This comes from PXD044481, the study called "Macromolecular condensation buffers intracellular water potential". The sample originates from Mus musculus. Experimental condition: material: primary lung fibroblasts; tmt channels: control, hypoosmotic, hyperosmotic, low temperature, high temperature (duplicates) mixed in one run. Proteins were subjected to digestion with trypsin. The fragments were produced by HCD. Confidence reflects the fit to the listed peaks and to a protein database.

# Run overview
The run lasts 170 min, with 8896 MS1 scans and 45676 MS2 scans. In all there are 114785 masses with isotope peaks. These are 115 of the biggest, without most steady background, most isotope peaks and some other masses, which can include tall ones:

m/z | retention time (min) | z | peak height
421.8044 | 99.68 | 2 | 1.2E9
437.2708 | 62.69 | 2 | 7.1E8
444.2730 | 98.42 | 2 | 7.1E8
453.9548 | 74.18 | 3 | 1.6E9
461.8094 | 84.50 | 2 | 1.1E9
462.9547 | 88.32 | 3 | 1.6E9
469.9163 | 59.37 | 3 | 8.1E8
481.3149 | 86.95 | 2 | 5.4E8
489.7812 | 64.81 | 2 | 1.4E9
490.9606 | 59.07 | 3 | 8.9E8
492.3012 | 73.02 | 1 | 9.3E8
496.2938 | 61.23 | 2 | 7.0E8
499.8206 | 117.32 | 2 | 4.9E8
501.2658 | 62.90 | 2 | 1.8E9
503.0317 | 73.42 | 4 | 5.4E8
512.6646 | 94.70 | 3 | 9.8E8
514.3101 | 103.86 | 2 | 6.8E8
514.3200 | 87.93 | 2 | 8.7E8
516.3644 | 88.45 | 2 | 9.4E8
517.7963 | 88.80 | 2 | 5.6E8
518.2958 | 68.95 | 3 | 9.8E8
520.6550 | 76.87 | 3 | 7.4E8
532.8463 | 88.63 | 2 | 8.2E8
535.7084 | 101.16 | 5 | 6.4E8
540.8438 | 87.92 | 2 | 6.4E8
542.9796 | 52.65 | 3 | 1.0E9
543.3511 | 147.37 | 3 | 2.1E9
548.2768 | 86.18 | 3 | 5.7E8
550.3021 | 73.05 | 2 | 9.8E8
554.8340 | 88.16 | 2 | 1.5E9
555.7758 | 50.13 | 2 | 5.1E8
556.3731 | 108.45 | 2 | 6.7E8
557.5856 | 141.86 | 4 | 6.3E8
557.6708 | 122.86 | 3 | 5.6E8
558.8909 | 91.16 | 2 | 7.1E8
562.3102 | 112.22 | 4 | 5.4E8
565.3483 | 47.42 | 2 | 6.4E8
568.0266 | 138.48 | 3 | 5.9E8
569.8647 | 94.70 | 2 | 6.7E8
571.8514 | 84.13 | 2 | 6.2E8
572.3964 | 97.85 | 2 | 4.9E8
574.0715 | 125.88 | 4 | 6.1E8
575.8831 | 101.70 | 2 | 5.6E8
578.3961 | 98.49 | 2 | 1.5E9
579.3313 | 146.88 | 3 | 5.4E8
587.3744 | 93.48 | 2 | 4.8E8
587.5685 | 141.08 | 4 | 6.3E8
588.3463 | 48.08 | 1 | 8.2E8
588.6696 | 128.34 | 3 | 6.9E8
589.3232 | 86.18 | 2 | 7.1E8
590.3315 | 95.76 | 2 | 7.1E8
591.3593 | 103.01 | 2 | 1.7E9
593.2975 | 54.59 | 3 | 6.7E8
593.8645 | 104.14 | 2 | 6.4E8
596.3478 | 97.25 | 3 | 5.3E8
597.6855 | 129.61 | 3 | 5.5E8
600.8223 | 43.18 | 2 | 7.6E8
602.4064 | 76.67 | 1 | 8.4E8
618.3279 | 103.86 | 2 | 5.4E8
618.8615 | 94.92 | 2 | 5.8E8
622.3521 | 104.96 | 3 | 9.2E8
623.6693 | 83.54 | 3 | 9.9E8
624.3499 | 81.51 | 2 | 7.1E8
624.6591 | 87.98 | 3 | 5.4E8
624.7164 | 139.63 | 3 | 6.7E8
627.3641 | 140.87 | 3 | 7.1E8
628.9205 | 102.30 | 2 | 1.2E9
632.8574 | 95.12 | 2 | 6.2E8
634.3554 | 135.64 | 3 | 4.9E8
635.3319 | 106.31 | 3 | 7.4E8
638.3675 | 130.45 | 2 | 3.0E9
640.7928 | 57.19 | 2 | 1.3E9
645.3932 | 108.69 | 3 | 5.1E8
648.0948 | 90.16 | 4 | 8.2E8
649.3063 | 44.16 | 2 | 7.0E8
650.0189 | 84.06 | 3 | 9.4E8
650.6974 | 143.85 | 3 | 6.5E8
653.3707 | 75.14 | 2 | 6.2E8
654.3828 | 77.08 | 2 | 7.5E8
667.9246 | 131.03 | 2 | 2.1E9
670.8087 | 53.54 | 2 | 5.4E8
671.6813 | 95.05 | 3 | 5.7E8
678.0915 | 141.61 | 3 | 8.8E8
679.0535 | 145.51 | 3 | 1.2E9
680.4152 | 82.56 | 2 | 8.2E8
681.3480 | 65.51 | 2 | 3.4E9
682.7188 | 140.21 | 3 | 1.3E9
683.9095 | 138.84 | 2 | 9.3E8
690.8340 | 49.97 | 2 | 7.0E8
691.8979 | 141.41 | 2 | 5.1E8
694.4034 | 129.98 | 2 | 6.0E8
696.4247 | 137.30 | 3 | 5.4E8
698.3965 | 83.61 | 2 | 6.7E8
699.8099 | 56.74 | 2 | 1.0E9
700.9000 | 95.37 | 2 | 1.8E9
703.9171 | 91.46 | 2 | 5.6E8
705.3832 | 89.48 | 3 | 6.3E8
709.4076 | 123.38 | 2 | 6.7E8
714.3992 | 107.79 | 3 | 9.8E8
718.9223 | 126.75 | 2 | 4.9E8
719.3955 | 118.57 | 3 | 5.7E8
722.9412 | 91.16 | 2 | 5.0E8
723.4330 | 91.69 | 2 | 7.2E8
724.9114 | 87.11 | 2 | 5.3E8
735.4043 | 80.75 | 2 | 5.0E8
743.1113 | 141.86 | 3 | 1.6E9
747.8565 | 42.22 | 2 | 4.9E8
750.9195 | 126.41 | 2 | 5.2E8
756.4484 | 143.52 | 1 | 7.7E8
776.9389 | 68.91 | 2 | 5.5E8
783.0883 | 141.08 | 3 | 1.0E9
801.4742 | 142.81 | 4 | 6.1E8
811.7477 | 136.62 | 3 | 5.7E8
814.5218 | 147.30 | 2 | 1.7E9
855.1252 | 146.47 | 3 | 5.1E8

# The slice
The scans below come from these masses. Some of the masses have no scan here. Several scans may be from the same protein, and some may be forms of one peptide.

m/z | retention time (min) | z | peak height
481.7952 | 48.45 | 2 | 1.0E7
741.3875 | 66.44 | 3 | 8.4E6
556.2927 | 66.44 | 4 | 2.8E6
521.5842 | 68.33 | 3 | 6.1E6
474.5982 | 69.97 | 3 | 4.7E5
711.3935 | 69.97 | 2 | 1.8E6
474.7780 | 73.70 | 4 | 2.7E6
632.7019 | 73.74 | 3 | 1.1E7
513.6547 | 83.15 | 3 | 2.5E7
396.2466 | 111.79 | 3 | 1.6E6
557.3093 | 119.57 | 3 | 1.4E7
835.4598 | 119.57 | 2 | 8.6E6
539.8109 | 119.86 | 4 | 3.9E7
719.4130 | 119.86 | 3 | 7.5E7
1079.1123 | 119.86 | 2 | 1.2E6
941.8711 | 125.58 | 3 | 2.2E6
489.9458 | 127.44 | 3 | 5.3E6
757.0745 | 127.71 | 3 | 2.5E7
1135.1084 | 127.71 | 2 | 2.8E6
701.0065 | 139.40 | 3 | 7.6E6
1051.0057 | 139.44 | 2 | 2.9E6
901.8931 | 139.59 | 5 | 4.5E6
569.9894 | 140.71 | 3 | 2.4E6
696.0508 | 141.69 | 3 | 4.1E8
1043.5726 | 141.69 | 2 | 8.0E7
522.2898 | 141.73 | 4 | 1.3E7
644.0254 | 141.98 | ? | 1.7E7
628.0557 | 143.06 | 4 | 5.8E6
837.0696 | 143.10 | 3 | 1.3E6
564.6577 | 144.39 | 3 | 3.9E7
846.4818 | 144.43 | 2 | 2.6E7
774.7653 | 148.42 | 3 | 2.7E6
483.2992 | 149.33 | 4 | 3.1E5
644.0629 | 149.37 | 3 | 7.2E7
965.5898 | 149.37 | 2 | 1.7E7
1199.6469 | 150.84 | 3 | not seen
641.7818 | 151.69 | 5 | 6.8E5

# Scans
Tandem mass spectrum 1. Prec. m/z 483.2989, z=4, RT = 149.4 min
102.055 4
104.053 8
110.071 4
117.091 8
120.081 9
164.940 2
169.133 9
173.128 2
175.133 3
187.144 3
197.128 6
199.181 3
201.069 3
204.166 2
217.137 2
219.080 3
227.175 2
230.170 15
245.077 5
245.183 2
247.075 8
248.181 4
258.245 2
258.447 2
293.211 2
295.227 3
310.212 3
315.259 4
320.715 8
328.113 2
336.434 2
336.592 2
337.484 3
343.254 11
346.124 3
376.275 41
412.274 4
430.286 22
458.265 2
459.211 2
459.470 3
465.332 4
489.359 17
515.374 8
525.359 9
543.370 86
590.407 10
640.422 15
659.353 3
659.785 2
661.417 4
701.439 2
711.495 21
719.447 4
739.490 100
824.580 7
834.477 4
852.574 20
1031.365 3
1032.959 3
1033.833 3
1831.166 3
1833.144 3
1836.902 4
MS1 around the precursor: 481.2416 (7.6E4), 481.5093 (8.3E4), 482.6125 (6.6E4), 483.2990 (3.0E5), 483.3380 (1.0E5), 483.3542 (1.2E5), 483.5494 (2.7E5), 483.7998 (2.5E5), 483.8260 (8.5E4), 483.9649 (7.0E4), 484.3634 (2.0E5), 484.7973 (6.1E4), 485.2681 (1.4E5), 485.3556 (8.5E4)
Ions assigned: 376.275 y1+, 489.359 y2+, 245.183 y2++, 590.407 y3+, 719.447 y4+, 834.477 y5+, 343.254 b1+, 430.286 b2+, 543.370 b3+, 640.422 b4+, 739.490 b5+, 852.574 b6+, 701.439 y4-H2O+, 412.274 b2-H2O+, 525.359 b3-H2O+, 315.259 a1+, 515.374 a3+, 711.495 a5+, 824.580 a6+, 169.133 internal-PV-CO, 197.128 internal-PV, 199.181 internal-IL-CO, 219.080 internal-MD-CO, 227.175 internal-IL, 245.077 internal-DE, 247.075 internal-MD, 310.212 internal-LPV, 328.113 internal-DET-H2O, 346.124 internal-DET, 459.211 internal-DETL, 102.055 Imm-E, 104.053 Imm-M, 230.170 intact tag
ID: (+229.16)-ISLPVILMDETLK(+229.16)
Reliability: 99%
Source protein: Sarcoplasmic/endoplasmic reticulum calcium ATPase 2 (Atp2a2, O55143)

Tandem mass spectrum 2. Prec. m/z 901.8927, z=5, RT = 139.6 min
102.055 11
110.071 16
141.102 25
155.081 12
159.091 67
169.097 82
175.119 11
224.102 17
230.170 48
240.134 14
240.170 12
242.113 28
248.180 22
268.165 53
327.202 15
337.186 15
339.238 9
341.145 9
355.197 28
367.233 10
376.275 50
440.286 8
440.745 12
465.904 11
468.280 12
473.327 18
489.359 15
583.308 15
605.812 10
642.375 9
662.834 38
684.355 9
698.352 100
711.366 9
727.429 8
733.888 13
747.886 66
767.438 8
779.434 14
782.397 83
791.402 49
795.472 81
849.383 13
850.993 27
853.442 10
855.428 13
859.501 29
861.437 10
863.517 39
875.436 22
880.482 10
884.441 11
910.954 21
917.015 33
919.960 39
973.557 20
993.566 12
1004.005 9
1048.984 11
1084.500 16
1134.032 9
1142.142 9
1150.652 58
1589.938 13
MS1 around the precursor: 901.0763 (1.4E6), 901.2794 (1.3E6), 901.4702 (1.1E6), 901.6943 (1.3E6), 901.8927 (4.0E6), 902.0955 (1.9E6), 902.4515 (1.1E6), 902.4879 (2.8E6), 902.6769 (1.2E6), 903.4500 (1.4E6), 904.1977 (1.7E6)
Ions assigned: 376.275 y1+, 489.359 y2+, 863.517 y5+, 1589.938 y10+, 795.472 y10++, 859.501 y11++, 917.015 y12++, 973.557 y13++, 1150.652 y17++, 767.438 y17+++, 642.375 b4+, 779.434 b5+, 880.482 b6+, 440.745 b6++, 993.566 b7+, 605.812 b9++, 662.834 b10++, 698.352 b11++, 747.886 b12++, 791.402 b13++, 884.441 b14++, 919.960 b15++, 1004.005 b17++, 850.993 y11-NH3++, 1142.142 y17-NH3++, 782.397 b13-H2O++, 875.436 b14-H2O++, 910.954 b15-H2O++, 141.102 internal-AP-CO, 155.081 internal-PG, 169.097 internal-AP, 224.102 internal-PGS-H2O, 240.134 internal-APA, 242.113 internal-PGS, 268.165 internal-PAV, 341.145 internal-DQP, 355.197 internal-PGSL, 367.233 internal-PAVV, 468.280 internal-PGSLI, 583.308 internal-PGSLID, 727.429 internal-PSGQK(+229.16), 110.071 Imm-H, 159.091 Imm-W, 230.170 intact tag
ID: (+229.16)-INNAHTIGC(+57.02)NAVSWAPAVVPGSLIDQPSGQK(+229.16)PNYIK(+229.16) via the M+1 peak
Reliability: 99%
Source protein: Protein SEC13 homolog (Sec13, Q9D1M0)

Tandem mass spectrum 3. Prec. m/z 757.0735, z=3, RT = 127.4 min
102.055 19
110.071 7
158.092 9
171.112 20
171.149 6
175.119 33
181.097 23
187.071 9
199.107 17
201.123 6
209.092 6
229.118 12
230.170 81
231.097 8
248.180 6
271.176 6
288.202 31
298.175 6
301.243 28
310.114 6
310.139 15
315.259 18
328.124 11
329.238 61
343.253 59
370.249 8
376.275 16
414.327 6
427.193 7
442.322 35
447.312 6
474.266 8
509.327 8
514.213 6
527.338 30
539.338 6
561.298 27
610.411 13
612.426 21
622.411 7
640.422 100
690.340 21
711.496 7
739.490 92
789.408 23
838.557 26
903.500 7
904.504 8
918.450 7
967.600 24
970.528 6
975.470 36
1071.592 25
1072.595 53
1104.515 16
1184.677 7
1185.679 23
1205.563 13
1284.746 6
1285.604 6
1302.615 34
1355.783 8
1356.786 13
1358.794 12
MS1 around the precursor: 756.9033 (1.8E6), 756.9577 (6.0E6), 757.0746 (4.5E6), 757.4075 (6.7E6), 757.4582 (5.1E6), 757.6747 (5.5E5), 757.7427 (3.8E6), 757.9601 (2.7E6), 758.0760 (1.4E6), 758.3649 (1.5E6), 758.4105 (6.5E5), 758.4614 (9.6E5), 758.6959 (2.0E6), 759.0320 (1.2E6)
Ions assigned: 175.119 y1+, 288.202 y2+, 474.266 y4+, 561.298 y5+, 690.340 y6+, 789.408 y7+, 918.450 y8+, 975.470 y9+, 1104.515 y10+, 1205.563 y11+, 1302.615 y12+, 343.253 b1+, 527.338 b3+, 640.422 b4+, 739.490 b5+, 838.557 b6+, 967.600 b7+, 158.092 y1-NH3+, 271.176 y2-NH3+, 509.327 b3-H2O+, 622.411 b4-H2O+, 315.259 a1+, 612.426 a4+, 711.496 a5+, 171.112 internal-PT-CO, 181.097 internal-PT-H2O, 187.071 internal-EG, 199.107 internal-PT, 201.123 internal-SI, 229.118 internal-VE, 231.097 internal-TE, 298.175 internal-PSI, 514.213 internal-PTEGE, 102.055 Imm-E, 230.170 intact tag
ID: (+229.16)-LPSIVVEPTEGEVESGELR
Reliability: 99%
Source protein: Protein LBH (Lbh, Q9CX60)
Probable co-eluting peptide: (+229.16)-VLPAPILQYGGR/2 at m/z 756.96, with 442.322 b2+, 610.411 b4+, 903.500 y8+, 1071.592 y10+, 1184.677 y11+

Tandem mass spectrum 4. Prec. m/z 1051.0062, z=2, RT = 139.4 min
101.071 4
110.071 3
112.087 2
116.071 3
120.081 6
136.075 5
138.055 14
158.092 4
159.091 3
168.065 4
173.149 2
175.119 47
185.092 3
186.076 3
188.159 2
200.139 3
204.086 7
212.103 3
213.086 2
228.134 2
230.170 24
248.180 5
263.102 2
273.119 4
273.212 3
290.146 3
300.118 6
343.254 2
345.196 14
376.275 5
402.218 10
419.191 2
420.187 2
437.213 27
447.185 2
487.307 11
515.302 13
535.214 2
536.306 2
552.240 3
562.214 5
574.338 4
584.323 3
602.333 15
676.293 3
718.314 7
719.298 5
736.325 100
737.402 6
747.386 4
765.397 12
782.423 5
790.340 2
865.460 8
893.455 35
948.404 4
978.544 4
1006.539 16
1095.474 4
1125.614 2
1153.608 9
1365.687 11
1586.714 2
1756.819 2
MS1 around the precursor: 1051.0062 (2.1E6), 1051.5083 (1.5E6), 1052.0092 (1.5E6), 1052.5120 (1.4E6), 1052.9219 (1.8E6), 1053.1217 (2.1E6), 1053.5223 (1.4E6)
Ions assigned: 175.119 y1+, 290.146 y2+, 437.213 y3+, 552.240 y4+, 736.325 y6+, 948.404 y8+, 1095.474 y9+, 1586.714 y13+, 1756.819 y15+, 345.196 b1+, 402.218 b2+, 515.302 b3+, 602.333 b4+, 765.397 b5+, 893.455 b6+, 1006.539 b7+, 1153.608 b8+, 1365.687 b10+, 158.092 y1-NH3+, 273.119 y2-NH3+, 420.187 y3-NH3+, 535.214 y4-NH3+, 718.314 y6-H2O+, 719.298 y6-NH3+, 584.323 b4-H2O+, 747.386 b5-H2O+, 487.307 a3+, 574.338 a4+, 737.402 a5+, 865.460 a6+, 978.544 a7+, 1125.614 a8+, 185.092 internal-PS, 213.086 internal-PD, 263.102 internal-DF, 300.118 internal-DPS, 447.185 internal-PSDF, 562.214 internal-PSDFD, 101.071 Imm-Q, 112.087 Imm-R-NH3, 120.081 Imm-F, 136.075 Imm-Y, 230.170 intact tag
ID: (+229.16)-DGLSYQIFPDPSDFDR
Reliability: 99%
Source protein: Protein LBH (Lbh, Q9CX60)

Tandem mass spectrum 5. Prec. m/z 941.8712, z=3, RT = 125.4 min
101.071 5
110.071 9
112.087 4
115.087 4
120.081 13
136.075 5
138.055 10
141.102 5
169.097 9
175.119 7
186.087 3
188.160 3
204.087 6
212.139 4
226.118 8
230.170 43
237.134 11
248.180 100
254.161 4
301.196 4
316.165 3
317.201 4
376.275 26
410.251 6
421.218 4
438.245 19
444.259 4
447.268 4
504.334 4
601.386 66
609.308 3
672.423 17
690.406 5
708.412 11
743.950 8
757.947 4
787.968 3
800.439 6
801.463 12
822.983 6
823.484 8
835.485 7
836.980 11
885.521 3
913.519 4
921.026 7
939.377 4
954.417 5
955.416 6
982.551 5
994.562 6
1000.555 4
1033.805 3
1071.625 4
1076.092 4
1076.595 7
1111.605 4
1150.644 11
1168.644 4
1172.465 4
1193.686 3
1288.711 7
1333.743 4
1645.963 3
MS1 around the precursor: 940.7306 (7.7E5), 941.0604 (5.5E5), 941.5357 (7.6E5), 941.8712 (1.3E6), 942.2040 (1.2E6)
Ions assigned: -
ID: no reliable match

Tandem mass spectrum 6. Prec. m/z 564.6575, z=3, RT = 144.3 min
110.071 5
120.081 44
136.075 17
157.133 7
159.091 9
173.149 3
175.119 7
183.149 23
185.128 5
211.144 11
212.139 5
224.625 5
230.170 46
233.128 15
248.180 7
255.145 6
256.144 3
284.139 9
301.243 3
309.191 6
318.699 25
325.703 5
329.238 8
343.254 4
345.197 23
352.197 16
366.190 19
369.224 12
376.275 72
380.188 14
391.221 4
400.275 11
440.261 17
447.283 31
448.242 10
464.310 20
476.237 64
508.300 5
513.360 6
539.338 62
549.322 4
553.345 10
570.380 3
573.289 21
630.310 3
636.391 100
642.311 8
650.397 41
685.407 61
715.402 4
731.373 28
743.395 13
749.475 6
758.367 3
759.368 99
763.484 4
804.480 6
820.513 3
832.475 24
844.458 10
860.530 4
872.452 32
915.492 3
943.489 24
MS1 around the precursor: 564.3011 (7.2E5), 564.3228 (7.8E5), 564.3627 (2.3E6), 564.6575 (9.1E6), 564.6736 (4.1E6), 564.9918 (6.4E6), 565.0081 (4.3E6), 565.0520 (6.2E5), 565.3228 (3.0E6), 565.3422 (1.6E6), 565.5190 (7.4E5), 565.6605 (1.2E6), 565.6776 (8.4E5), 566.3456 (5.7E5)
Ions assigned: 376.275 y1+, 539.338 y2+, 636.391 y3+, 318.699 y3++, 749.475 y4+, 820.513 y5+, 345.197 b1+, 476.237 b2+, 573.289 b3+, 759.368 b4+, 872.452 b5+, 943.489 b6+, 448.242 a2+, 731.373 a4+, 844.458 a5+, 915.492 a6+, 157.133 internal-LA-CO, 183.149 internal-LP-CO, 185.128 internal-LA, 211.144 internal-LP, 256.144 internal-PW-CO, 284.139 internal-PW, 136.075 Imm-Y, 159.091 Imm-W, 230.170 intact tag
ID: (+229.16)-DMPWLALPYK(+229.16)
Reliability: 99%
Source protein: Nucleoredoxin (Nxn, P97346)
Probable co-eluting peptide: (+229.16)-VALGDFPLPLAPPR/3 at m/z 564.67, with 175.119 y1+, 369.224 y3+, 400.275 b2+, 440.261 y4+, 513.360 b3+, 553.345 y5+, 570.380 b4+, 650.397 y6+, 685.407 b5+, 763.484 y7+, 832.475 b6+, 860.530 y8+

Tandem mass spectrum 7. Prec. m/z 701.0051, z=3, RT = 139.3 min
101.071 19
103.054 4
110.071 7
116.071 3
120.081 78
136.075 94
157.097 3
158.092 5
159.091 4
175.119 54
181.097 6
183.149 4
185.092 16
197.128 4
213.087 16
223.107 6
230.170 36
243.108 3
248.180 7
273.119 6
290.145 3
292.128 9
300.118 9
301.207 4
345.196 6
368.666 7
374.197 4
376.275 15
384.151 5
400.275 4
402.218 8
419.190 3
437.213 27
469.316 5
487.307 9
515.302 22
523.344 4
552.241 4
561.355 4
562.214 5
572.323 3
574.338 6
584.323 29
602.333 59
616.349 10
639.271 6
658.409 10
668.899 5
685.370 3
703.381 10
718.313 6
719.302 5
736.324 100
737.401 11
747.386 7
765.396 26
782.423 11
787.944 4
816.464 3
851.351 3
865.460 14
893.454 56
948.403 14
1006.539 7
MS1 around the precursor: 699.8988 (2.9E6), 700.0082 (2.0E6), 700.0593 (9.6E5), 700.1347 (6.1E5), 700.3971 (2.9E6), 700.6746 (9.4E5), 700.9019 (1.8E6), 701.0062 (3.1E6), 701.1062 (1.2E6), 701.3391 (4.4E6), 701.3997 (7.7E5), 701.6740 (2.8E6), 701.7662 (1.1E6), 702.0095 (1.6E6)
The same neutral mass as scan 4, in a different charge state and at about the same time. The peaks in common include that scan's b6+, b7+, y1+, y2+, y3+, y4+, y6+ and y8+.
Ions assigned: 175.119 y1+, 290.145 y2+, 437.213 y3+, 552.241 y4+, 639.271 y5+, 736.324 y6+, 368.666 y6++, 851.351 y7+, 948.403 y8+, 345.196 b1+, 402.218 b2+, 515.302 b3+, 602.333 b4+, 765.396 b5+, 893.454 b6+, 1006.539 b7+, 158.092 y1-NH3+, 273.119 y2-NH3+, 718.313 y6-H2O+, 719.302 y6-NH3+, 584.323 b4-H2O+, 747.386 b5-H2O+, 487.307 a3+, 574.338 a4+, 737.401 a5+, 865.460 a6+, 157.097 internal-PS-CO, 185.092 internal-PS, 213.087 internal-PD, 292.128 internal-YQ, 300.118 internal-DPS, 562.214 internal-PSDFD, 101.071 Imm-Q, 120.081 Imm-F, 136.075 Imm-Y, 230.170 intact tag
ID: (+229.16)-DGLSYQIFPDPSDFDR
Reliability: 99%
Source protein: Protein LBH (Lbh, Q9CX60)

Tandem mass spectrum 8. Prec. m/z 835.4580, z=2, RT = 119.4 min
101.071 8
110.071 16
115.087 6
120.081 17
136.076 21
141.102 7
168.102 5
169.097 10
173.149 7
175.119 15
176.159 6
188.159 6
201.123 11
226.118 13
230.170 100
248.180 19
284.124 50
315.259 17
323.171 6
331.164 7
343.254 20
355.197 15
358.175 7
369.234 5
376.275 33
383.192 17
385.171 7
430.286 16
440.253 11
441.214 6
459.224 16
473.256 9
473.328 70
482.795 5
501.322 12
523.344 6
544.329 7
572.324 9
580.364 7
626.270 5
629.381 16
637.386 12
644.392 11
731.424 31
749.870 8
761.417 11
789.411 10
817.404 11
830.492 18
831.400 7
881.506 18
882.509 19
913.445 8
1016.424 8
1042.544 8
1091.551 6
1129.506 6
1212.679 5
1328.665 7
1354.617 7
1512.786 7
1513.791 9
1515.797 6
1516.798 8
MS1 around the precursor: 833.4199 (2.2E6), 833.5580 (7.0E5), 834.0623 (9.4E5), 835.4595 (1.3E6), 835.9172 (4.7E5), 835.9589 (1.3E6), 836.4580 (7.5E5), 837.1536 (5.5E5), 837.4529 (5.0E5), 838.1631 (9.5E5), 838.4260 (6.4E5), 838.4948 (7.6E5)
Ions assigned: 376.275 y1+, 523.344 y2+, 580.364 y3+, 637.386 y4+, 881.506 y6+, 343.254 b1+, 430.286 b2+, 501.322 b3+, 629.381 b4+, 789.411 b5+, 315.259 a1+, 473.328 a3+, 761.417 a5+, 101.071 Imm-Q, 120.081 Imm-F, 230.170 intact tag, 882.509 y6+ isotope
ID: (+229.16)-LSAQC(+57.02)PFGGFK(+229.16)
Reliability: 99%
Source protein: Aldehyde dehydrogenase 1A1 (Aldh1a1, P24549)

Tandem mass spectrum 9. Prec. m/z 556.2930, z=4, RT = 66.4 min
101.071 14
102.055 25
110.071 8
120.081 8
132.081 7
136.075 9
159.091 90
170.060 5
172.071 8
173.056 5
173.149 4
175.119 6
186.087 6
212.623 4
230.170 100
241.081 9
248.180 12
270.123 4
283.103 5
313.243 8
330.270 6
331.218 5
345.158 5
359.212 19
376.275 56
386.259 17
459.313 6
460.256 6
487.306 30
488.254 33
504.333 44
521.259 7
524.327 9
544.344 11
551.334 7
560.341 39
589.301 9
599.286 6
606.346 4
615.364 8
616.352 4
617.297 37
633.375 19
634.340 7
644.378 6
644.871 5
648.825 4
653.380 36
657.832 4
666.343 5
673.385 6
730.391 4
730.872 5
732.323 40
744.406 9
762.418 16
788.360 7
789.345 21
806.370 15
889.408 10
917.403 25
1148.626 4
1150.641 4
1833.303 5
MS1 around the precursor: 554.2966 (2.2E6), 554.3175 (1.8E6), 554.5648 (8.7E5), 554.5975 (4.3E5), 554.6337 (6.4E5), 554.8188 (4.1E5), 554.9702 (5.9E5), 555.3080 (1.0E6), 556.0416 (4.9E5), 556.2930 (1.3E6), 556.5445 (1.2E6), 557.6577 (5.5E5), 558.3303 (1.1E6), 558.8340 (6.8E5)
Ions assigned: 376.275 y1+, 504.333 y2+, 633.375 y3+, 762.418 y4+, 560.341 y5++, 653.380 y6++, 359.212 b1+, 488.254 b2+, 617.297 b3+, 732.323 b4+, 789.345 b5+, 917.403 b6+, 730.872 b8++, 487.306 y2-NH3+, 615.364 y3-H2O+, 616.352 y3-NH3+, 744.406 y4-H2O+, 551.334 y5-H2O++, 644.378 y6-H2O++, 644.871 y6-NH3++, 599.286 b3-H2O+, 331.218 a1+, 460.256 a2+, 589.301 a3+, 889.408 a6+, 173.056 internal-DG, 186.087 internal-GQ, 544.344 internal-WK(+229.16), 673.385 internal-WK(+229.16)E, 101.071 Imm-Q, 102.055 Imm-E, 159.091 Imm-W, 230.170 intact tag
ID: (+229.16)-EEEDGQWK(+229.16)EEQK(+229.16)
Reliability: 99%
Source protein: Protein SEC13 homolog (Sec13, Q9D1M0)

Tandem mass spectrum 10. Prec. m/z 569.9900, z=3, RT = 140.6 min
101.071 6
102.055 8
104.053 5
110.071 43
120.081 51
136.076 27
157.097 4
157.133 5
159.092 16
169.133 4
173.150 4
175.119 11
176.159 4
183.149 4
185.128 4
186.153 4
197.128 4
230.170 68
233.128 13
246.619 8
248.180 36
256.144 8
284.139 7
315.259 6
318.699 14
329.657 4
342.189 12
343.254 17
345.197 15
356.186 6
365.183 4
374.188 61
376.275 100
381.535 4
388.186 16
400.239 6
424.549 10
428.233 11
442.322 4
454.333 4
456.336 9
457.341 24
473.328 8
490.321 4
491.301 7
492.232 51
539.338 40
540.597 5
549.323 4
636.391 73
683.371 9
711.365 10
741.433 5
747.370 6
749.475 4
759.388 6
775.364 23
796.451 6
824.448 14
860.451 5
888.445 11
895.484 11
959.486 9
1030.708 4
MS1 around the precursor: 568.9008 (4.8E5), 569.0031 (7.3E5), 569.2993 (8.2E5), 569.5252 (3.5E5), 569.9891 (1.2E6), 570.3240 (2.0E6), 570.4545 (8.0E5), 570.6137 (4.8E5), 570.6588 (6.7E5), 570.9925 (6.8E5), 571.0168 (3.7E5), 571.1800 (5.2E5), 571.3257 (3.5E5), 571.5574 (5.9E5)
Relative to scan 6, the neutral mass is about 16.00 Da heavier. The peaks in common include scan 6's b1+, y1+, y2+, y3+, y3++ and y4+. Moved by the same mass: that scan's b2+ to 492.232, b4+ to 775.364, b5+ to 888.445, b6+ to 959.486.
Ions assigned: 376.275 y1+, 539.338 y2+, 636.391 y3+, 318.699 y3++, 749.475 y4+, 345.197 b1+, 492.232 b2+, 775.364 b4+, 888.445 b5+, 959.486 b6+, 428.233 b2-CH4SO+, 711.365 b4-CH4SO+, 824.448 b5-CH4SO+, 895.484 b6-CH4SO+, 747.370 a4+, 860.451 a5+, 104.053 Imm-M, 136.076 Imm-Y, 159.092 Imm-W, 230.170 intact tag
ID: (+229.16)-DM(+15.99)PWLALPYK(+229.16)
Reliability: 99%
Source protein: Nucleoredoxin (Nxn, P97346)

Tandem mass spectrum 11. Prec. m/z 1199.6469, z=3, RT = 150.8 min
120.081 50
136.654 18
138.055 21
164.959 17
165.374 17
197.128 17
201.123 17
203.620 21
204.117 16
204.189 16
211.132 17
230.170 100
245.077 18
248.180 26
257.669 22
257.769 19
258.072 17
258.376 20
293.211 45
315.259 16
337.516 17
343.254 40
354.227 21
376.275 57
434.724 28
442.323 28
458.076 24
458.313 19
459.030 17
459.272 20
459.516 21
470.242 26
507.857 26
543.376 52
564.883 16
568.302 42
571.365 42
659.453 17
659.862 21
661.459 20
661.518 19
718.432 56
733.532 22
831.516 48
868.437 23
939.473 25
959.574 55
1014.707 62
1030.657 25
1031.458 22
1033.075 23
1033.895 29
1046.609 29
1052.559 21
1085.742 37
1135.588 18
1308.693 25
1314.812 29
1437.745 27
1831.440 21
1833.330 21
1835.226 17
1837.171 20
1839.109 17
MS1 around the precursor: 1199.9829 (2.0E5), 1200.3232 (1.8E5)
Ions assigned: 376.275 y1+, 733.532 y2+, 1014.707 y5+, 507.857 y5++, 1085.742 y6+, 543.376 y6++, 1314.812 y8+, 343.254 b1+, 442.323 b2+, 571.365 b3+, 718.432 b4+, 831.516 b5+, 959.574 b6+, 1046.609 b7+, 1308.693 b9+, 1437.745 b10+, 315.259 a1+, 245.077 internal-DE, 120.081 Imm-F, 230.170 intact tag
ID: (+229.16)-IVEFLQSFDEITAMTGDGVNDAPALK(+229.16)K(+229.16)
Reliability: 90%
Source protein: Sarcoplasmic/endoplasmic reticulum calcium ATPase 2 (Atp2a2, O55143)

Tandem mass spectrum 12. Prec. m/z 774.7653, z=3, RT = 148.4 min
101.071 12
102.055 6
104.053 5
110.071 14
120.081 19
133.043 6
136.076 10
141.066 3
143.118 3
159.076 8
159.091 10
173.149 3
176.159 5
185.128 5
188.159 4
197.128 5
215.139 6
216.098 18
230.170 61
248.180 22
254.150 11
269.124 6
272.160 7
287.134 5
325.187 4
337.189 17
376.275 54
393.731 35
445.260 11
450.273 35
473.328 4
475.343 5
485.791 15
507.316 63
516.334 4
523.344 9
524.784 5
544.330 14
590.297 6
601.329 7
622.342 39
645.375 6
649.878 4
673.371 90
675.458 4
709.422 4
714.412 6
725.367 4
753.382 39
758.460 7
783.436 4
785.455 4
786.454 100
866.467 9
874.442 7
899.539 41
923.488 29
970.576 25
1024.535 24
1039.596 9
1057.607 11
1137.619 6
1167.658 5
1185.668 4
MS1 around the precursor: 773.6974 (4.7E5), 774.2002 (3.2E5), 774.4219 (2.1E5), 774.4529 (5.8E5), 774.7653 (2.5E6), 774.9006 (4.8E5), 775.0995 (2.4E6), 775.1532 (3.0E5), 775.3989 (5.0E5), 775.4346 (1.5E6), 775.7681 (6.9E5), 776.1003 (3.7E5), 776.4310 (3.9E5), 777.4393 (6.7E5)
Ions assigned: 376.275 y1+, 507.316 y2+, 622.342 y3+, 753.382 y4+, 866.467 y5+, 923.488 y6+, 1024.535 y7+, 1137.619 y8+, 445.260 b2+, 544.330 b3+, 673.371 b4+, 786.454 b5+, 899.539 b6+, 970.576 b7+, 1057.607 b8+, 1185.668 b9+, 1039.596 b8-H2O+, 1167.658 b9-H2O+, 516.334 a3+, 645.375 a4+, 758.460 a5+, 141.066 internal-AS-H2O, 159.076 internal-AS, 185.128 internal-LA, 197.128 internal-LT-H2O, 215.139 internal-LT, 216.098 internal-SQ, 254.150 internal-LAS-H2O, 269.124 internal-ASQ-H2O, 272.160 internal-LAS, 287.134 internal-ASQ, 101.071 Imm-Q, 102.055 Imm-E, 104.053 Imm-M, 230.170 intact tag
ID: (+229.16)-SQVEILASQLTGLMDMK(+229.16)
Reliability: 99%
Source protein: Sortilin-related receptor (Sorl1, O88307)

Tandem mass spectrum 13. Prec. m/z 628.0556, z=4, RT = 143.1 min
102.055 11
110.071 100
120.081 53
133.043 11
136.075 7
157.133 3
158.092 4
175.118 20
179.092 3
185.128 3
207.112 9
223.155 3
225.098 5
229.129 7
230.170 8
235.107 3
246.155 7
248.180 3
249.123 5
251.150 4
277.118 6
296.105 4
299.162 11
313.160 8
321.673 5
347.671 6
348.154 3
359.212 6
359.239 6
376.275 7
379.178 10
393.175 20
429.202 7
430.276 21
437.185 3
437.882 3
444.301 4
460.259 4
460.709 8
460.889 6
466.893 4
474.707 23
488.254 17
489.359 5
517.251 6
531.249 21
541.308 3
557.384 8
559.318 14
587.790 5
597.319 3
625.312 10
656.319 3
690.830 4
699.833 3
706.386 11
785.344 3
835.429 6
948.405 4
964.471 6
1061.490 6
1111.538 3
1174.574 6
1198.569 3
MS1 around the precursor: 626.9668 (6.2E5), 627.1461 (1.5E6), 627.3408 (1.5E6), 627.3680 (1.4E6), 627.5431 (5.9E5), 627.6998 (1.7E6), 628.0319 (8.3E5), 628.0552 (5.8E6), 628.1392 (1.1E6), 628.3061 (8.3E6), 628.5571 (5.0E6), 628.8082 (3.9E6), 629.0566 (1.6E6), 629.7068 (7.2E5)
Ions assigned: 175.118 y1+, 246.155 y2+, 359.239 y3+, 430.276 y4+, 559.318 y5+, 706.386 y6+, 835.429 y7+, 964.471 y8+, 1111.538 y9+, 1198.569 y10+, 359.212 b1+, 488.254 b2+, 625.312 b3+, 313.160 b3++, 785.344 b4+, 393.175 b4++, 948.405 b5+, 474.707 b5++, 1061.490 b6+, 531.249 b6++, 1174.574 b7+, 587.790 b7++, 656.319 b8++, 437.882 b8+++, 699.833 b9++, 466.893 b9+++, 158.092 y1-NH3+, 229.129 y2-NH3+, 541.308 y5-H2O+, 690.830 b9-H2O++, 460.259 a2+, 597.319 a3+, 157.133 internal-AL-CO, 185.128 internal-AL, 207.112 internal-SF-CO, 223.155 internal-LH-CO, 225.098 internal-HS, 235.107 internal-SF, 249.123 internal-FE-CO, 251.150 internal-LH, 277.118 internal-FE, 348.154 internal-FEA, 437.185 internal-C(+57.02)YL, 102.055 Imm-E, 110.071 Imm-H, 120.081 Imm-F, 133.043 Imm-C(cam), 136.075 Imm-Y, 230.170 intact tag
ID: (+229.16)-EEHC(+57.02)YLLHSFEEFEALAR
Reliability: 99%
Source protein: Sushi, von Willebrand factor type A, EGF and pentraxin domain-containing protein 1 (Svep1, A2AVA0)

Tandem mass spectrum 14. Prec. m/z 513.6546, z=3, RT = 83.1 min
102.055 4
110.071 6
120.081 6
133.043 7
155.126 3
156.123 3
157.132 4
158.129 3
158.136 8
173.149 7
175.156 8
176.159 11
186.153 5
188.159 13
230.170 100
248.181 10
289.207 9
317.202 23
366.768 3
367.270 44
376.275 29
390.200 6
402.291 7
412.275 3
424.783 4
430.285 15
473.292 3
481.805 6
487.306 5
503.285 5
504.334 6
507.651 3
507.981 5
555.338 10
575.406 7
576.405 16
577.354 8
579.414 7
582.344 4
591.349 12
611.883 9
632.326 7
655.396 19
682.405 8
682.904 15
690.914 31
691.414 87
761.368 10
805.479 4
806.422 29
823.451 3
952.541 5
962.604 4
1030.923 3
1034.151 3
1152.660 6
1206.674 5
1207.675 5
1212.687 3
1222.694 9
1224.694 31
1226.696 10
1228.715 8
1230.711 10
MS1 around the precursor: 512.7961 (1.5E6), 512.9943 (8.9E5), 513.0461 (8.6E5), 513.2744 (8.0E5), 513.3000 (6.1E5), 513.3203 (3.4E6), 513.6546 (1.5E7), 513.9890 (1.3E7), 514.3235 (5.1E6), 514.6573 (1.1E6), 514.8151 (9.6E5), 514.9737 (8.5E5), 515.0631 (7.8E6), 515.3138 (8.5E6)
Ions assigned: 376.275 y1+, 367.270 y2++, 424.783 y3++, 962.604 y4+, 481.805 y4++, 555.338 y5++, 611.883 y6++, 317.202 b1+, 430.285 b2+, 577.354 b3+, 806.422 b5+, 582.344 b6++, 473.292 y4-NH3++, 412.275 b2-H2O+, 289.207 a1+, 402.291 a2+, 507.651 prec-H2O+++, 507.981 prec-NH3+++, 120.081 Imm-F, 230.170 intact tag
ID: (+229.16)-SLFNDK(+229.16)K(+229.16)
Reliability: 99%
Source protein: UDP-glucuronosyltransferase 1A7 (Ugt1a7, Q6ZQM8) (or a close relative)

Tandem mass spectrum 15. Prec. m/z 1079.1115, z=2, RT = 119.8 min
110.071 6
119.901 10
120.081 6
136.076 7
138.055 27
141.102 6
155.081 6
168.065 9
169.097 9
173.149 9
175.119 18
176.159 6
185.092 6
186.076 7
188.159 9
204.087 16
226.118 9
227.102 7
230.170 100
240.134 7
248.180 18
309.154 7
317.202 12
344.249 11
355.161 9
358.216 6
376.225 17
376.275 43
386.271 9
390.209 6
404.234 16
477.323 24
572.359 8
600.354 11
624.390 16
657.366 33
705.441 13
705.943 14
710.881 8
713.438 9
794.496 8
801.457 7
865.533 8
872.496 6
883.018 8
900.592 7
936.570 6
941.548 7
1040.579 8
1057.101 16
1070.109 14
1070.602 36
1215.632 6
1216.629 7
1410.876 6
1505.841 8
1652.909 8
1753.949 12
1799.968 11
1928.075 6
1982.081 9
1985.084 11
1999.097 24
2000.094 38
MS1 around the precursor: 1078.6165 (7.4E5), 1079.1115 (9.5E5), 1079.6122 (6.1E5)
Ions assigned: 376.275 y1+, 477.323 y2+, 624.390 y3+, 794.496 y5+, 865.533 y6+, 936.570 y7+, 386.271 b1+, 1070.109 prec-NH3++, 120.081 Imm-F, 136.076 Imm-Y, 230.170 intact tag, 1070.602 prec-NH3++ isotope
ID: (+229.16)-RANNTTYGLAAGLFTK(+229.16) via the M+1 peak
Reliability: 45%
Alternatives: (+229.16)-RAN(+0.98)NTTYGLAAGLFTK(+229.16), 25%; (+229.16)-RANN(+0.98)TTYGLAAGLFTK(+229.16), 15%
Source protein: Aldehyde dehydrogenase 1A1 (Aldh1a1, P24549)

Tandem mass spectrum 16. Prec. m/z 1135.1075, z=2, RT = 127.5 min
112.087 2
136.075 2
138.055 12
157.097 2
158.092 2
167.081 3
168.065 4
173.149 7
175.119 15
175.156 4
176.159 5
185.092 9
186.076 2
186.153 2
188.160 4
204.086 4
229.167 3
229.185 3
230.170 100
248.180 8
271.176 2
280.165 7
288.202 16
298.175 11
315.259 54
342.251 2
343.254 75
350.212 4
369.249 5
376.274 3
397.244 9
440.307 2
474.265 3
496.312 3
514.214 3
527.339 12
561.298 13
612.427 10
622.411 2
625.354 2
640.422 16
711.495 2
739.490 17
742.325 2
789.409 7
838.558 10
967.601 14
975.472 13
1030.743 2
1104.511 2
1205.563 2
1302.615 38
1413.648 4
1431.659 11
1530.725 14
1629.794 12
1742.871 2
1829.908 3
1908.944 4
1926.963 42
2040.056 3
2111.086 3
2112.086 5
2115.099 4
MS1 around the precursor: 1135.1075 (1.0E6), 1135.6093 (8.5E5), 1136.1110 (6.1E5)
The same neutral mass as scan 3, in a different charge state and at about the same time. Recurring here: scan 3's y2+, y4+, y5+, y7+, y9+, y10+, y11+ and y12+.
Ions assigned: 175.119 y1+, 288.202 y2+, 474.265 y4+, 561.298 y5+, 789.409 y7+, 975.472 y9+, 1104.511 y10+, 1205.563 y11+, 1302.615 y12+, 1431.659 y13+, 1530.725 y14+, 1629.794 y15+, 1742.871 y16+, 1829.908 y17+, 1926.963 y18+, 343.254 b1+, 440.307 b2+, 527.339 b3+, 640.422 b4+, 739.490 b5+, 838.558 b6+, 967.601 b7+, 158.092 y1-NH3+, 271.176 y2-NH3+, 1413.648 y13-H2O+, 1908.944 y18-H2O+, 622.411 b4-H2O+, 315.259 a1+, 612.427 a4+, 711.495 a5+, 157.097 internal-PS-CO, 167.081 internal-PS-H2O, 185.092 internal-PS, 280.165 internal-PSI-H2O, 298.175 internal-PSI, 397.244 internal-PSIV, 496.312 internal-PSIVV, 514.214 internal-PTEGE, 625.354 internal-PSIVVE, 112.087 Imm-R-NH3, 230.170 intact tag
ID: (+229.16)-LPSIVVEPTEGEVESGELR
Reliability: 99%
Source protein: Protein LBH (Lbh, Q9CX60)

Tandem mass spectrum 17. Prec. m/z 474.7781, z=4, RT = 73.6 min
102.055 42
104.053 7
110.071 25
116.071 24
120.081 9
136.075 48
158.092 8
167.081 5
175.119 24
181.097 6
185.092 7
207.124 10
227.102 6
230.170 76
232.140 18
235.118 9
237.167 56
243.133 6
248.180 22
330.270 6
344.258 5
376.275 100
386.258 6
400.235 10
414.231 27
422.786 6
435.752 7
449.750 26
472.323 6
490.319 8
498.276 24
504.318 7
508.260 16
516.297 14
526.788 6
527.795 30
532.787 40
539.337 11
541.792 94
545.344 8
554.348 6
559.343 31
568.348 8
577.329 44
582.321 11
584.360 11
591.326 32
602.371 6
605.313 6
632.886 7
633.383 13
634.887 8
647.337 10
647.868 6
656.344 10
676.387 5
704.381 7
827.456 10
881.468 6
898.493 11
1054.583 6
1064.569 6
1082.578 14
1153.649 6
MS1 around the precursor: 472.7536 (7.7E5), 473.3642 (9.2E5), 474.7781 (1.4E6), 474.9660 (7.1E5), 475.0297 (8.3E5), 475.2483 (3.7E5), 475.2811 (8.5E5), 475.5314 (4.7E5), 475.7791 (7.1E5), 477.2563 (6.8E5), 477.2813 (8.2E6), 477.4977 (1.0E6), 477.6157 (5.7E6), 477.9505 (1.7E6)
Ions assigned: 376.275 y1+, 237.167 y2++, 602.371 y3+, 827.456 b5+, 414.231 b5++, 898.493 b6+, 449.750 b6++, 498.276 b7++, 1082.578 b8+, 541.792 b8++, 591.326 b9++, 647.868 b10++, 584.360 y3-H2O+, 881.468 b6-NH3+, 1064.569 b8-H2O+, 532.787 b8-H2O++, 582.321 b9-H2O++, 1054.583 a8+, 167.081 internal-PS-H2O, 185.092 internal-PS, 227.102 internal-EP, 243.133 internal-LE, 102.055 Imm-E, 230.170 intact tag
ID: (+229.16)-RTPNEAPSVLEPK(+229.16)
Reliability: 99%
Source protein: Arginine/serine-rich protein PNISR (Pnisr, A2AJT4)

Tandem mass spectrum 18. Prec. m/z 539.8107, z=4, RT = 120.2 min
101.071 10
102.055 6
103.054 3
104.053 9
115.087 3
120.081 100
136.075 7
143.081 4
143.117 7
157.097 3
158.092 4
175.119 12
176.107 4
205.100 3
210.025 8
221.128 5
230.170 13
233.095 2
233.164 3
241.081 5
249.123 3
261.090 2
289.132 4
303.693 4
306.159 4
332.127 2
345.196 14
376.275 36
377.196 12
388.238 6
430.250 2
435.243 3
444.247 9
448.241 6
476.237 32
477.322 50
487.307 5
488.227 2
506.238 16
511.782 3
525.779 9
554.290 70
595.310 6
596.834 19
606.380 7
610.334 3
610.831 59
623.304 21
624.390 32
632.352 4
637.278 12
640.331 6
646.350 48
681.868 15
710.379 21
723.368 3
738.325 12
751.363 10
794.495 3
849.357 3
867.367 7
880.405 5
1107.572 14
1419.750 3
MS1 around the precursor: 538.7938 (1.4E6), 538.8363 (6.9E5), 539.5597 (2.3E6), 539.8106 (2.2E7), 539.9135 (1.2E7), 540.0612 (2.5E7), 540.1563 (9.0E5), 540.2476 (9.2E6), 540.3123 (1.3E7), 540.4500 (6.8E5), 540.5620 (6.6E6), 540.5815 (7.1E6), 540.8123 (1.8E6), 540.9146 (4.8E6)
Ions assigned: 376.275 y1+, 477.322 y2+, 624.390 y3+, 794.495 y5+, 444.247 b6++, 525.779 b7++, 1107.572 b8+, 554.290 b8++, 610.831 b9++, 646.350 b10++, 681.868 b11++, 1419.750 b12+, 710.379 b12++, 606.380 y3-H2O+, 303.693 y3-H2O++, 435.243 b6-H2O++, 115.087 internal-AA-CO, 143.081 internal-AA, 221.128 internal-FT-CO, 249.123 internal-FT, 120.081 Imm-F, 136.075 Imm-Y, 230.170 intact tag
ID: (+229.16)-RANNTTYGLAAGLFTK(+229.16)
Reliability: 99%
Source protein: Aldehyde dehydrogenase 1A1 (Aldh1a1, P24549)

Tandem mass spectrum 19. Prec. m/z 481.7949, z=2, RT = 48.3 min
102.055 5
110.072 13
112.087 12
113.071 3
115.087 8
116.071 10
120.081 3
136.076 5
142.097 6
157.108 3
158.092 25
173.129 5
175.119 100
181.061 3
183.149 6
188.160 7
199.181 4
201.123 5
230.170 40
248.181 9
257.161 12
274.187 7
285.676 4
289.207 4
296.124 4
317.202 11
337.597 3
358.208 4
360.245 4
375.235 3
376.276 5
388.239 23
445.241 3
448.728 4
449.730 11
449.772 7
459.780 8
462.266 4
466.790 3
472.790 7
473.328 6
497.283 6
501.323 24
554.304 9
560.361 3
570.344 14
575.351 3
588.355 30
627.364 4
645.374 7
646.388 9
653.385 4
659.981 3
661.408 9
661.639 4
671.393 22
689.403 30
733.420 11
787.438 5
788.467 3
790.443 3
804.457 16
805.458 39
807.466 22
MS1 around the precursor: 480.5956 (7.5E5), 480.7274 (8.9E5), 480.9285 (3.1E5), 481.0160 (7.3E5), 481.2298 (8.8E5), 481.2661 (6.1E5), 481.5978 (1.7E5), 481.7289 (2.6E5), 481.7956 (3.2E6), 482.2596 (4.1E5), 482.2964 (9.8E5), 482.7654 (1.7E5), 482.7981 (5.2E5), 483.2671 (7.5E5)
Ions assigned: 175.119 y1+, 274.187 y2+, 375.235 y3+, 462.266 y4+, 575.351 y5+, 646.388 y6+, 317.202 b1+, 388.239 b2+, 501.323 b3+, 588.355 b4+, 689.403 b5+, 788.467 b6+, 157.108 y1-H2O+, 158.092 y1-NH3+, 257.161 y2-NH3+, 358.208 y3-NH3+, 445.241 y4-NH3+, 570.344 b4-H2O+, 671.393 b5-H2O+, 289.207 a1+, 360.245 a2+, 473.328 a3+, 560.361 a4+, 661.408 a5+, 472.790 prec-H2O++, 173.129 internal-LS-CO, 201.123 internal-LS, 112.087 Imm-R-NH3, 230.170 intact tag
ID: (+229.16)-SALSTVR
Reliability: 50%
Alternatives: (+229.16)-SAISTVR, 50%
These differ only by I and L, which have the same mass.
Source protein: Dual specificity protein phosphatase 3 (Dusp3, Q9D7X3) (or a close relative)

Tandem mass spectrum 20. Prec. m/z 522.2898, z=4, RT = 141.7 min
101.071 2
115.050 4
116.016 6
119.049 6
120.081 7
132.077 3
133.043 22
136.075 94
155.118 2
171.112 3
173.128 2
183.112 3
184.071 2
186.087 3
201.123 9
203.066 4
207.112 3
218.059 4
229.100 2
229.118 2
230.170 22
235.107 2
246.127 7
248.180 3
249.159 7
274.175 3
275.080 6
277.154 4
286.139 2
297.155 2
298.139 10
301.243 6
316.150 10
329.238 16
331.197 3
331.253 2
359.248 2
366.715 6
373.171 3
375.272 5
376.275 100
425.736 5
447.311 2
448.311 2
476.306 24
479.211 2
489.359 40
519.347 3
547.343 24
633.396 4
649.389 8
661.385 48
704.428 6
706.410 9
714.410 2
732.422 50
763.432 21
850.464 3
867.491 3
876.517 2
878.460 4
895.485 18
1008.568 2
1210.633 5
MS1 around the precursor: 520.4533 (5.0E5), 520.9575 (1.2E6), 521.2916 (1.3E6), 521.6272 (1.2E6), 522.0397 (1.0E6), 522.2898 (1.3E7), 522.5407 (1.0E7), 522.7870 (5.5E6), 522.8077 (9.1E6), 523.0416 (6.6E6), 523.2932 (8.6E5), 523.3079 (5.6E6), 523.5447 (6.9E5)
Ions assigned: 376.275 y1+, 489.359 y2+, 649.389 y3+, 706.410 y4+, 763.432 y5+, 876.517 y6+, 329.238 b1+, 476.306 b2+, 547.343 b3+, 661.385 b4+, 732.422 b5+, 895.485 b6+, 1008.568 b7+, 1210.633 b9+, 359.248 y1-NH3+, 714.410 b5-H2O+, 878.460 b6-NH3+, 301.243 a1+, 448.311 a2+, 519.347 a3+, 704.428 a5+, 867.491 a6+, 115.050 internal-GG, 171.112 internal-LG, 173.128 internal-LS-CO, 183.112 internal-LS-H2O, 186.087 internal-AN, 201.123 internal-LS, 203.066 internal-SD, 207.112 internal-AY-CO, 218.059 internal-GC(+57.02), 229.118 internal-DL, 235.107 internal-AY, 249.159 internal-YL-CO, 275.080 internal-GGC(+57.02), 277.154 internal-YL, 286.139 internal-DLG, 298.139 internal-LSD-H2O, 316.150 internal-LSD, 373.171 internal-SDLG, 479.211 internal-YLSD, 120.081 Imm-F, 133.043 Imm-C(cam), 136.075 Imm-Y, 230.170 intact tag
ID: (+229.16)-VFANAYLSDLGGC(+57.02)IK(+229.16)
Reliability: 99%
Source protein: Aldehyde dehydrogenase 1A1 (Aldh1a1, P24549)

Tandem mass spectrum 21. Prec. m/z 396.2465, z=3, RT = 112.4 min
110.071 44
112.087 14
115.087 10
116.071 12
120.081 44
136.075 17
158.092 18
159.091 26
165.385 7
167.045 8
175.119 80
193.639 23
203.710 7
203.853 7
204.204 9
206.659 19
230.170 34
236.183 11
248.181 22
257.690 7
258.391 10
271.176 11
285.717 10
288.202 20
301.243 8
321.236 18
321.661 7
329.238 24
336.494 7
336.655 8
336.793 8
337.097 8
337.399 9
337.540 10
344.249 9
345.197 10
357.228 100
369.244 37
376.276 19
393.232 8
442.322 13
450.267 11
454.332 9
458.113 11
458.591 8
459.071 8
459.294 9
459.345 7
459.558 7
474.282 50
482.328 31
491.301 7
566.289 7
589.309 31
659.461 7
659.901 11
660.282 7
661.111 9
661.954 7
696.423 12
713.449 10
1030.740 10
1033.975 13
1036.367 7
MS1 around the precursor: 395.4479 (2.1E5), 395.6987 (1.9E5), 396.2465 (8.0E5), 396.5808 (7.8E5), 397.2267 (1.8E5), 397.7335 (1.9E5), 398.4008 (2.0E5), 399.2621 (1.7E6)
Ions assigned: 175.119 y1+, 288.202 y2+, 474.282 y3+, 589.309 y4+, 193.639 b1++, 713.449 b4+, 357.228 b4++, 450.267 b5++, 158.092 y1-NH3+, 271.176 y2-NH3+, 482.328 b2-NH3+, 696.423 b4-NH3+, 112.087 Imm-R-NH3, 159.091 Imm-W, 230.170 intact tag
ID: (+229.16)-RLVDWLR
Reliability: 99%
Source protein: AP-5 complex subunit zeta-1 (Ap5z1, Q3U829)

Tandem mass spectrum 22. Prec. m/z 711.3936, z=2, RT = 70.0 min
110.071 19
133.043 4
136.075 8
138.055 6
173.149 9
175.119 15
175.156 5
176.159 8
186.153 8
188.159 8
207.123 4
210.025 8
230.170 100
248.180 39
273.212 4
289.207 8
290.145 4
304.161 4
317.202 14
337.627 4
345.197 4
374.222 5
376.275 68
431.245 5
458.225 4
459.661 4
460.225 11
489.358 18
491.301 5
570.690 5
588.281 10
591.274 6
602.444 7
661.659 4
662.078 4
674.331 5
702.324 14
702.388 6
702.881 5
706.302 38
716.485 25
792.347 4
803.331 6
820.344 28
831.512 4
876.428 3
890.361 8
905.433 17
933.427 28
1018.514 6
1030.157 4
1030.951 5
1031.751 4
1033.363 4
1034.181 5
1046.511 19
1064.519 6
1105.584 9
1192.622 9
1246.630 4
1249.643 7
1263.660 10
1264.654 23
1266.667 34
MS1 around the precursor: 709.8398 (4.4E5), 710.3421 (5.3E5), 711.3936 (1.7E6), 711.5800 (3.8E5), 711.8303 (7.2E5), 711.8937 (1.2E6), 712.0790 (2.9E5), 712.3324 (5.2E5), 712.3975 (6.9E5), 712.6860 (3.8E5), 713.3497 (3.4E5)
Ions assigned: 376.275 y1+, 489.358 y2+, 602.444 y3+, 716.485 y4+, 831.512 y5+, 1105.584 y8+, 317.202 b1+, 374.222 b2+, 431.245 b3+, 591.274 b4+, 706.302 b5+, 820.344 b6+, 933.427 b7+, 1046.511 b8+, 289.207 a1+, 792.347 a6+, 905.433 a7+, 1018.514 a8+, 702.388 prec-H2O++, 702.881 prec-NH3++, 133.043 Imm-C(cam), 230.170 intact tag
ID: (+229.16)-SGGC(+57.02)DNLIK(+229.16)
Reliability: 99%
Source protein: Protein SEC13 homolog (Sec13, Q9D1M0)

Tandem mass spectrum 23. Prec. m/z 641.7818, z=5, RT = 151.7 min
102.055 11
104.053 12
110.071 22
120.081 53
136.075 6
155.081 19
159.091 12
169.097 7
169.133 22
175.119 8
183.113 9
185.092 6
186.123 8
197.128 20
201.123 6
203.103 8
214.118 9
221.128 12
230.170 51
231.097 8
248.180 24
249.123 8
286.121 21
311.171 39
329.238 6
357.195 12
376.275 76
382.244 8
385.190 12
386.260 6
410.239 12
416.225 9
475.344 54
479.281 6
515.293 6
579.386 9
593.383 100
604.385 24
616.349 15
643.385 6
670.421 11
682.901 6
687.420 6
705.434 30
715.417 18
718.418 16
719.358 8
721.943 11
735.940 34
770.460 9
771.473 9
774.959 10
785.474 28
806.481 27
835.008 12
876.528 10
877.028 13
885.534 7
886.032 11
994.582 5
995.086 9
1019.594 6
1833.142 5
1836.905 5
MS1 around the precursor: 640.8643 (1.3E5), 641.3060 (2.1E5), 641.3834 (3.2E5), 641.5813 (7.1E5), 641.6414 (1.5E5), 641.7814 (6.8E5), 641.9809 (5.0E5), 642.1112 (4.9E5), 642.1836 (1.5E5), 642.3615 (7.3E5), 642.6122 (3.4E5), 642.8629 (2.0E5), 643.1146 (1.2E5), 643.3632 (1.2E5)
Ions assigned: -
ID: not identified

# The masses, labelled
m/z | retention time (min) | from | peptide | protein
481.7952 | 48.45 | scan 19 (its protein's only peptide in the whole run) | (+229.16)-SALSTVR (I or L uncertain) | Dusp3 (or a close relative) (rests on one peptide)
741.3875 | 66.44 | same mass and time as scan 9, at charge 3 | (+229.16)-EEEDGQWK(+229.16)EEQK(+229.16) | Sec13
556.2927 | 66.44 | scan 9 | (+229.16)-EEEDGQWK(+229.16)EEQK(+229.16) | Sec13
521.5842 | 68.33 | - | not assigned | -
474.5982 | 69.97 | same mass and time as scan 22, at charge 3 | (+229.16)-SGGC(+57.02)DNLIK(+229.16) | Sec13
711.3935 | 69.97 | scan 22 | (+229.16)-SGGC(+57.02)DNLIK(+229.16) | Sec13
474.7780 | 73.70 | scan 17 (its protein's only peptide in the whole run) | (+229.16)-RTPNEAPSVLEPK(+229.16) | Pnisr (rests on one peptide)
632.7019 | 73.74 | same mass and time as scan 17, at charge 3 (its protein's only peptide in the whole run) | (+229.16)-RTPNEAPSVLEPK(+229.16) | Pnisr (rests on one peptide)
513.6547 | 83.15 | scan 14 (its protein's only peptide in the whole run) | (+229.16)-SLFNDK(+229.16)K(+229.16) | Ugt1a7 (or a close relative) (rests on one peptide)
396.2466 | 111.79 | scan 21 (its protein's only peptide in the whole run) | (+229.16)-RLVDWLR | Ap5z1 (rests on one peptide)
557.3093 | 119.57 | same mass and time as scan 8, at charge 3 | (+229.16)-LSAQC(+57.02)PFGGFK(+229.16) | Aldh1a1
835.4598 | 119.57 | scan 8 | (+229.16)-LSAQC(+57.02)PFGGFK(+229.16) | Aldh1a1
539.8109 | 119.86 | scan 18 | (+229.16)-RANNTTYGLAAGLFTK(+229.16) | Aldh1a1
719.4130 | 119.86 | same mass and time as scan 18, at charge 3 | (+229.16)-RANNTTYGLAAGLFTK(+229.16) | Aldh1a1
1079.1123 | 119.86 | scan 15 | (+229.16)-RANNTTYGLAAGLFTK(+229.16) via the M+1 peak (modification uncertain) | Aldh1a1
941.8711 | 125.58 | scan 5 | not assigned | -
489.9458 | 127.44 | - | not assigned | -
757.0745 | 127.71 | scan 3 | (+229.16)-LPSIVVEPTEGEVESGELR | Lbh
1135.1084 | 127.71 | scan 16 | (+229.16)-LPSIVVEPTEGEVESGELR | Lbh
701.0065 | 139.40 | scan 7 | (+229.16)-DGLSYQIFPDPSDFDR | Lbh
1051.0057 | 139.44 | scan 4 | (+229.16)-DGLSYQIFPDPSDFDR | Lbh
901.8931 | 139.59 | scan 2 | (+229.16)-INNAHTIGC(+57.02)NAVSWAPAVVPGSLIDQPSGQK(+229.16)PNYIK(+229.16) via the M+1 peak | Sec13
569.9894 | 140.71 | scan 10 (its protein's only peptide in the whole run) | (+229.16)-DM(+15.99)PWLALPYK(+229.16) | Nxn (rests on one peptide)
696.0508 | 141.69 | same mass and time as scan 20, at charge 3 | (+229.16)-VFANAYLSDLGGC(+57.02)IK(+229.16) | Aldh1a1
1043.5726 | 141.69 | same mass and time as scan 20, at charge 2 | (+229.16)-VFANAYLSDLGGC(+57.02)IK(+229.16) | Aldh1a1
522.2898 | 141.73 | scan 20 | (+229.16)-VFANAYLSDLGGC(+57.02)IK(+229.16) | Aldh1a1
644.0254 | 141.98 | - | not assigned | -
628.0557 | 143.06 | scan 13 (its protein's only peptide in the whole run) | (+229.16)-EEHC(+57.02)YLLHSFEEFEALAR | Svep1 (rests on one peptide)
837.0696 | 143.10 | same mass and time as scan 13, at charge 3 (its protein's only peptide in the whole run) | (+229.16)-EEHC(+57.02)YLLHSFEEFEALAR | Svep1 (rests on one peptide)
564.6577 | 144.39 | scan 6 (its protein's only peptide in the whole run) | (+229.16)-DMPWLALPYK(+229.16) | Nxn (rests on one peptide)
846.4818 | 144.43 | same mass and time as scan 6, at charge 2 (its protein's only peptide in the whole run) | (+229.16)-DMPWLALPYK(+229.16) | Nxn (rests on one peptide)
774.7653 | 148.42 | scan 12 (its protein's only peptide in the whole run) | (+229.16)-SQVEILASQLTGLMDMK(+229.16) | Sorl1 (rests on one peptide)
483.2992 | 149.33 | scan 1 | (+229.16)-ISLPVILMDETLK(+229.16) | Atp2a2
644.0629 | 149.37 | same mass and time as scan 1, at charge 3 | (+229.16)-ISLPVILMDETLK(+229.16) | Atp2a2
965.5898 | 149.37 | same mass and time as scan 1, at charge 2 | (+229.16)-ISLPVILMDETLK(+229.16) | Atp2a2
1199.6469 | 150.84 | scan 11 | (+229.16)-IVEFLQSFDEITAMTGDGVNDAPALK(+229.16)K(+229.16) | Atp2a2
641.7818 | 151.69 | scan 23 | not assigned | -

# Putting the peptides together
- Scans 1 and 11: 2 peptides of Sarcoplasmic/endoplasmic reticulum calcium ATPase 2 (Atp2a2, O55143). These scans cover residues 686-712 and 972-984 of its 1044 residues.
- Scans 2, 9 and 22: 3 peptides of Protein SEC13 homolog (Sec13, Q9D1M0). These scans cover residues 145-180, 184-192 and 196-207 of its 322 residues.
- Scans 3, 4, 7 and 16: 2 peptides of Protein LBH (Lbh, Q9CX60). These scans cover residues 38-53 and 61-79 of its 105 residues.
- Scans 8, 15, 18 and 20: 3 peptides of Aldehyde dehydrogenase 1A1 (Aldh1a1, P24549). These scans cover residues 114-128, 420-435 and 460-470 of its 501 residues.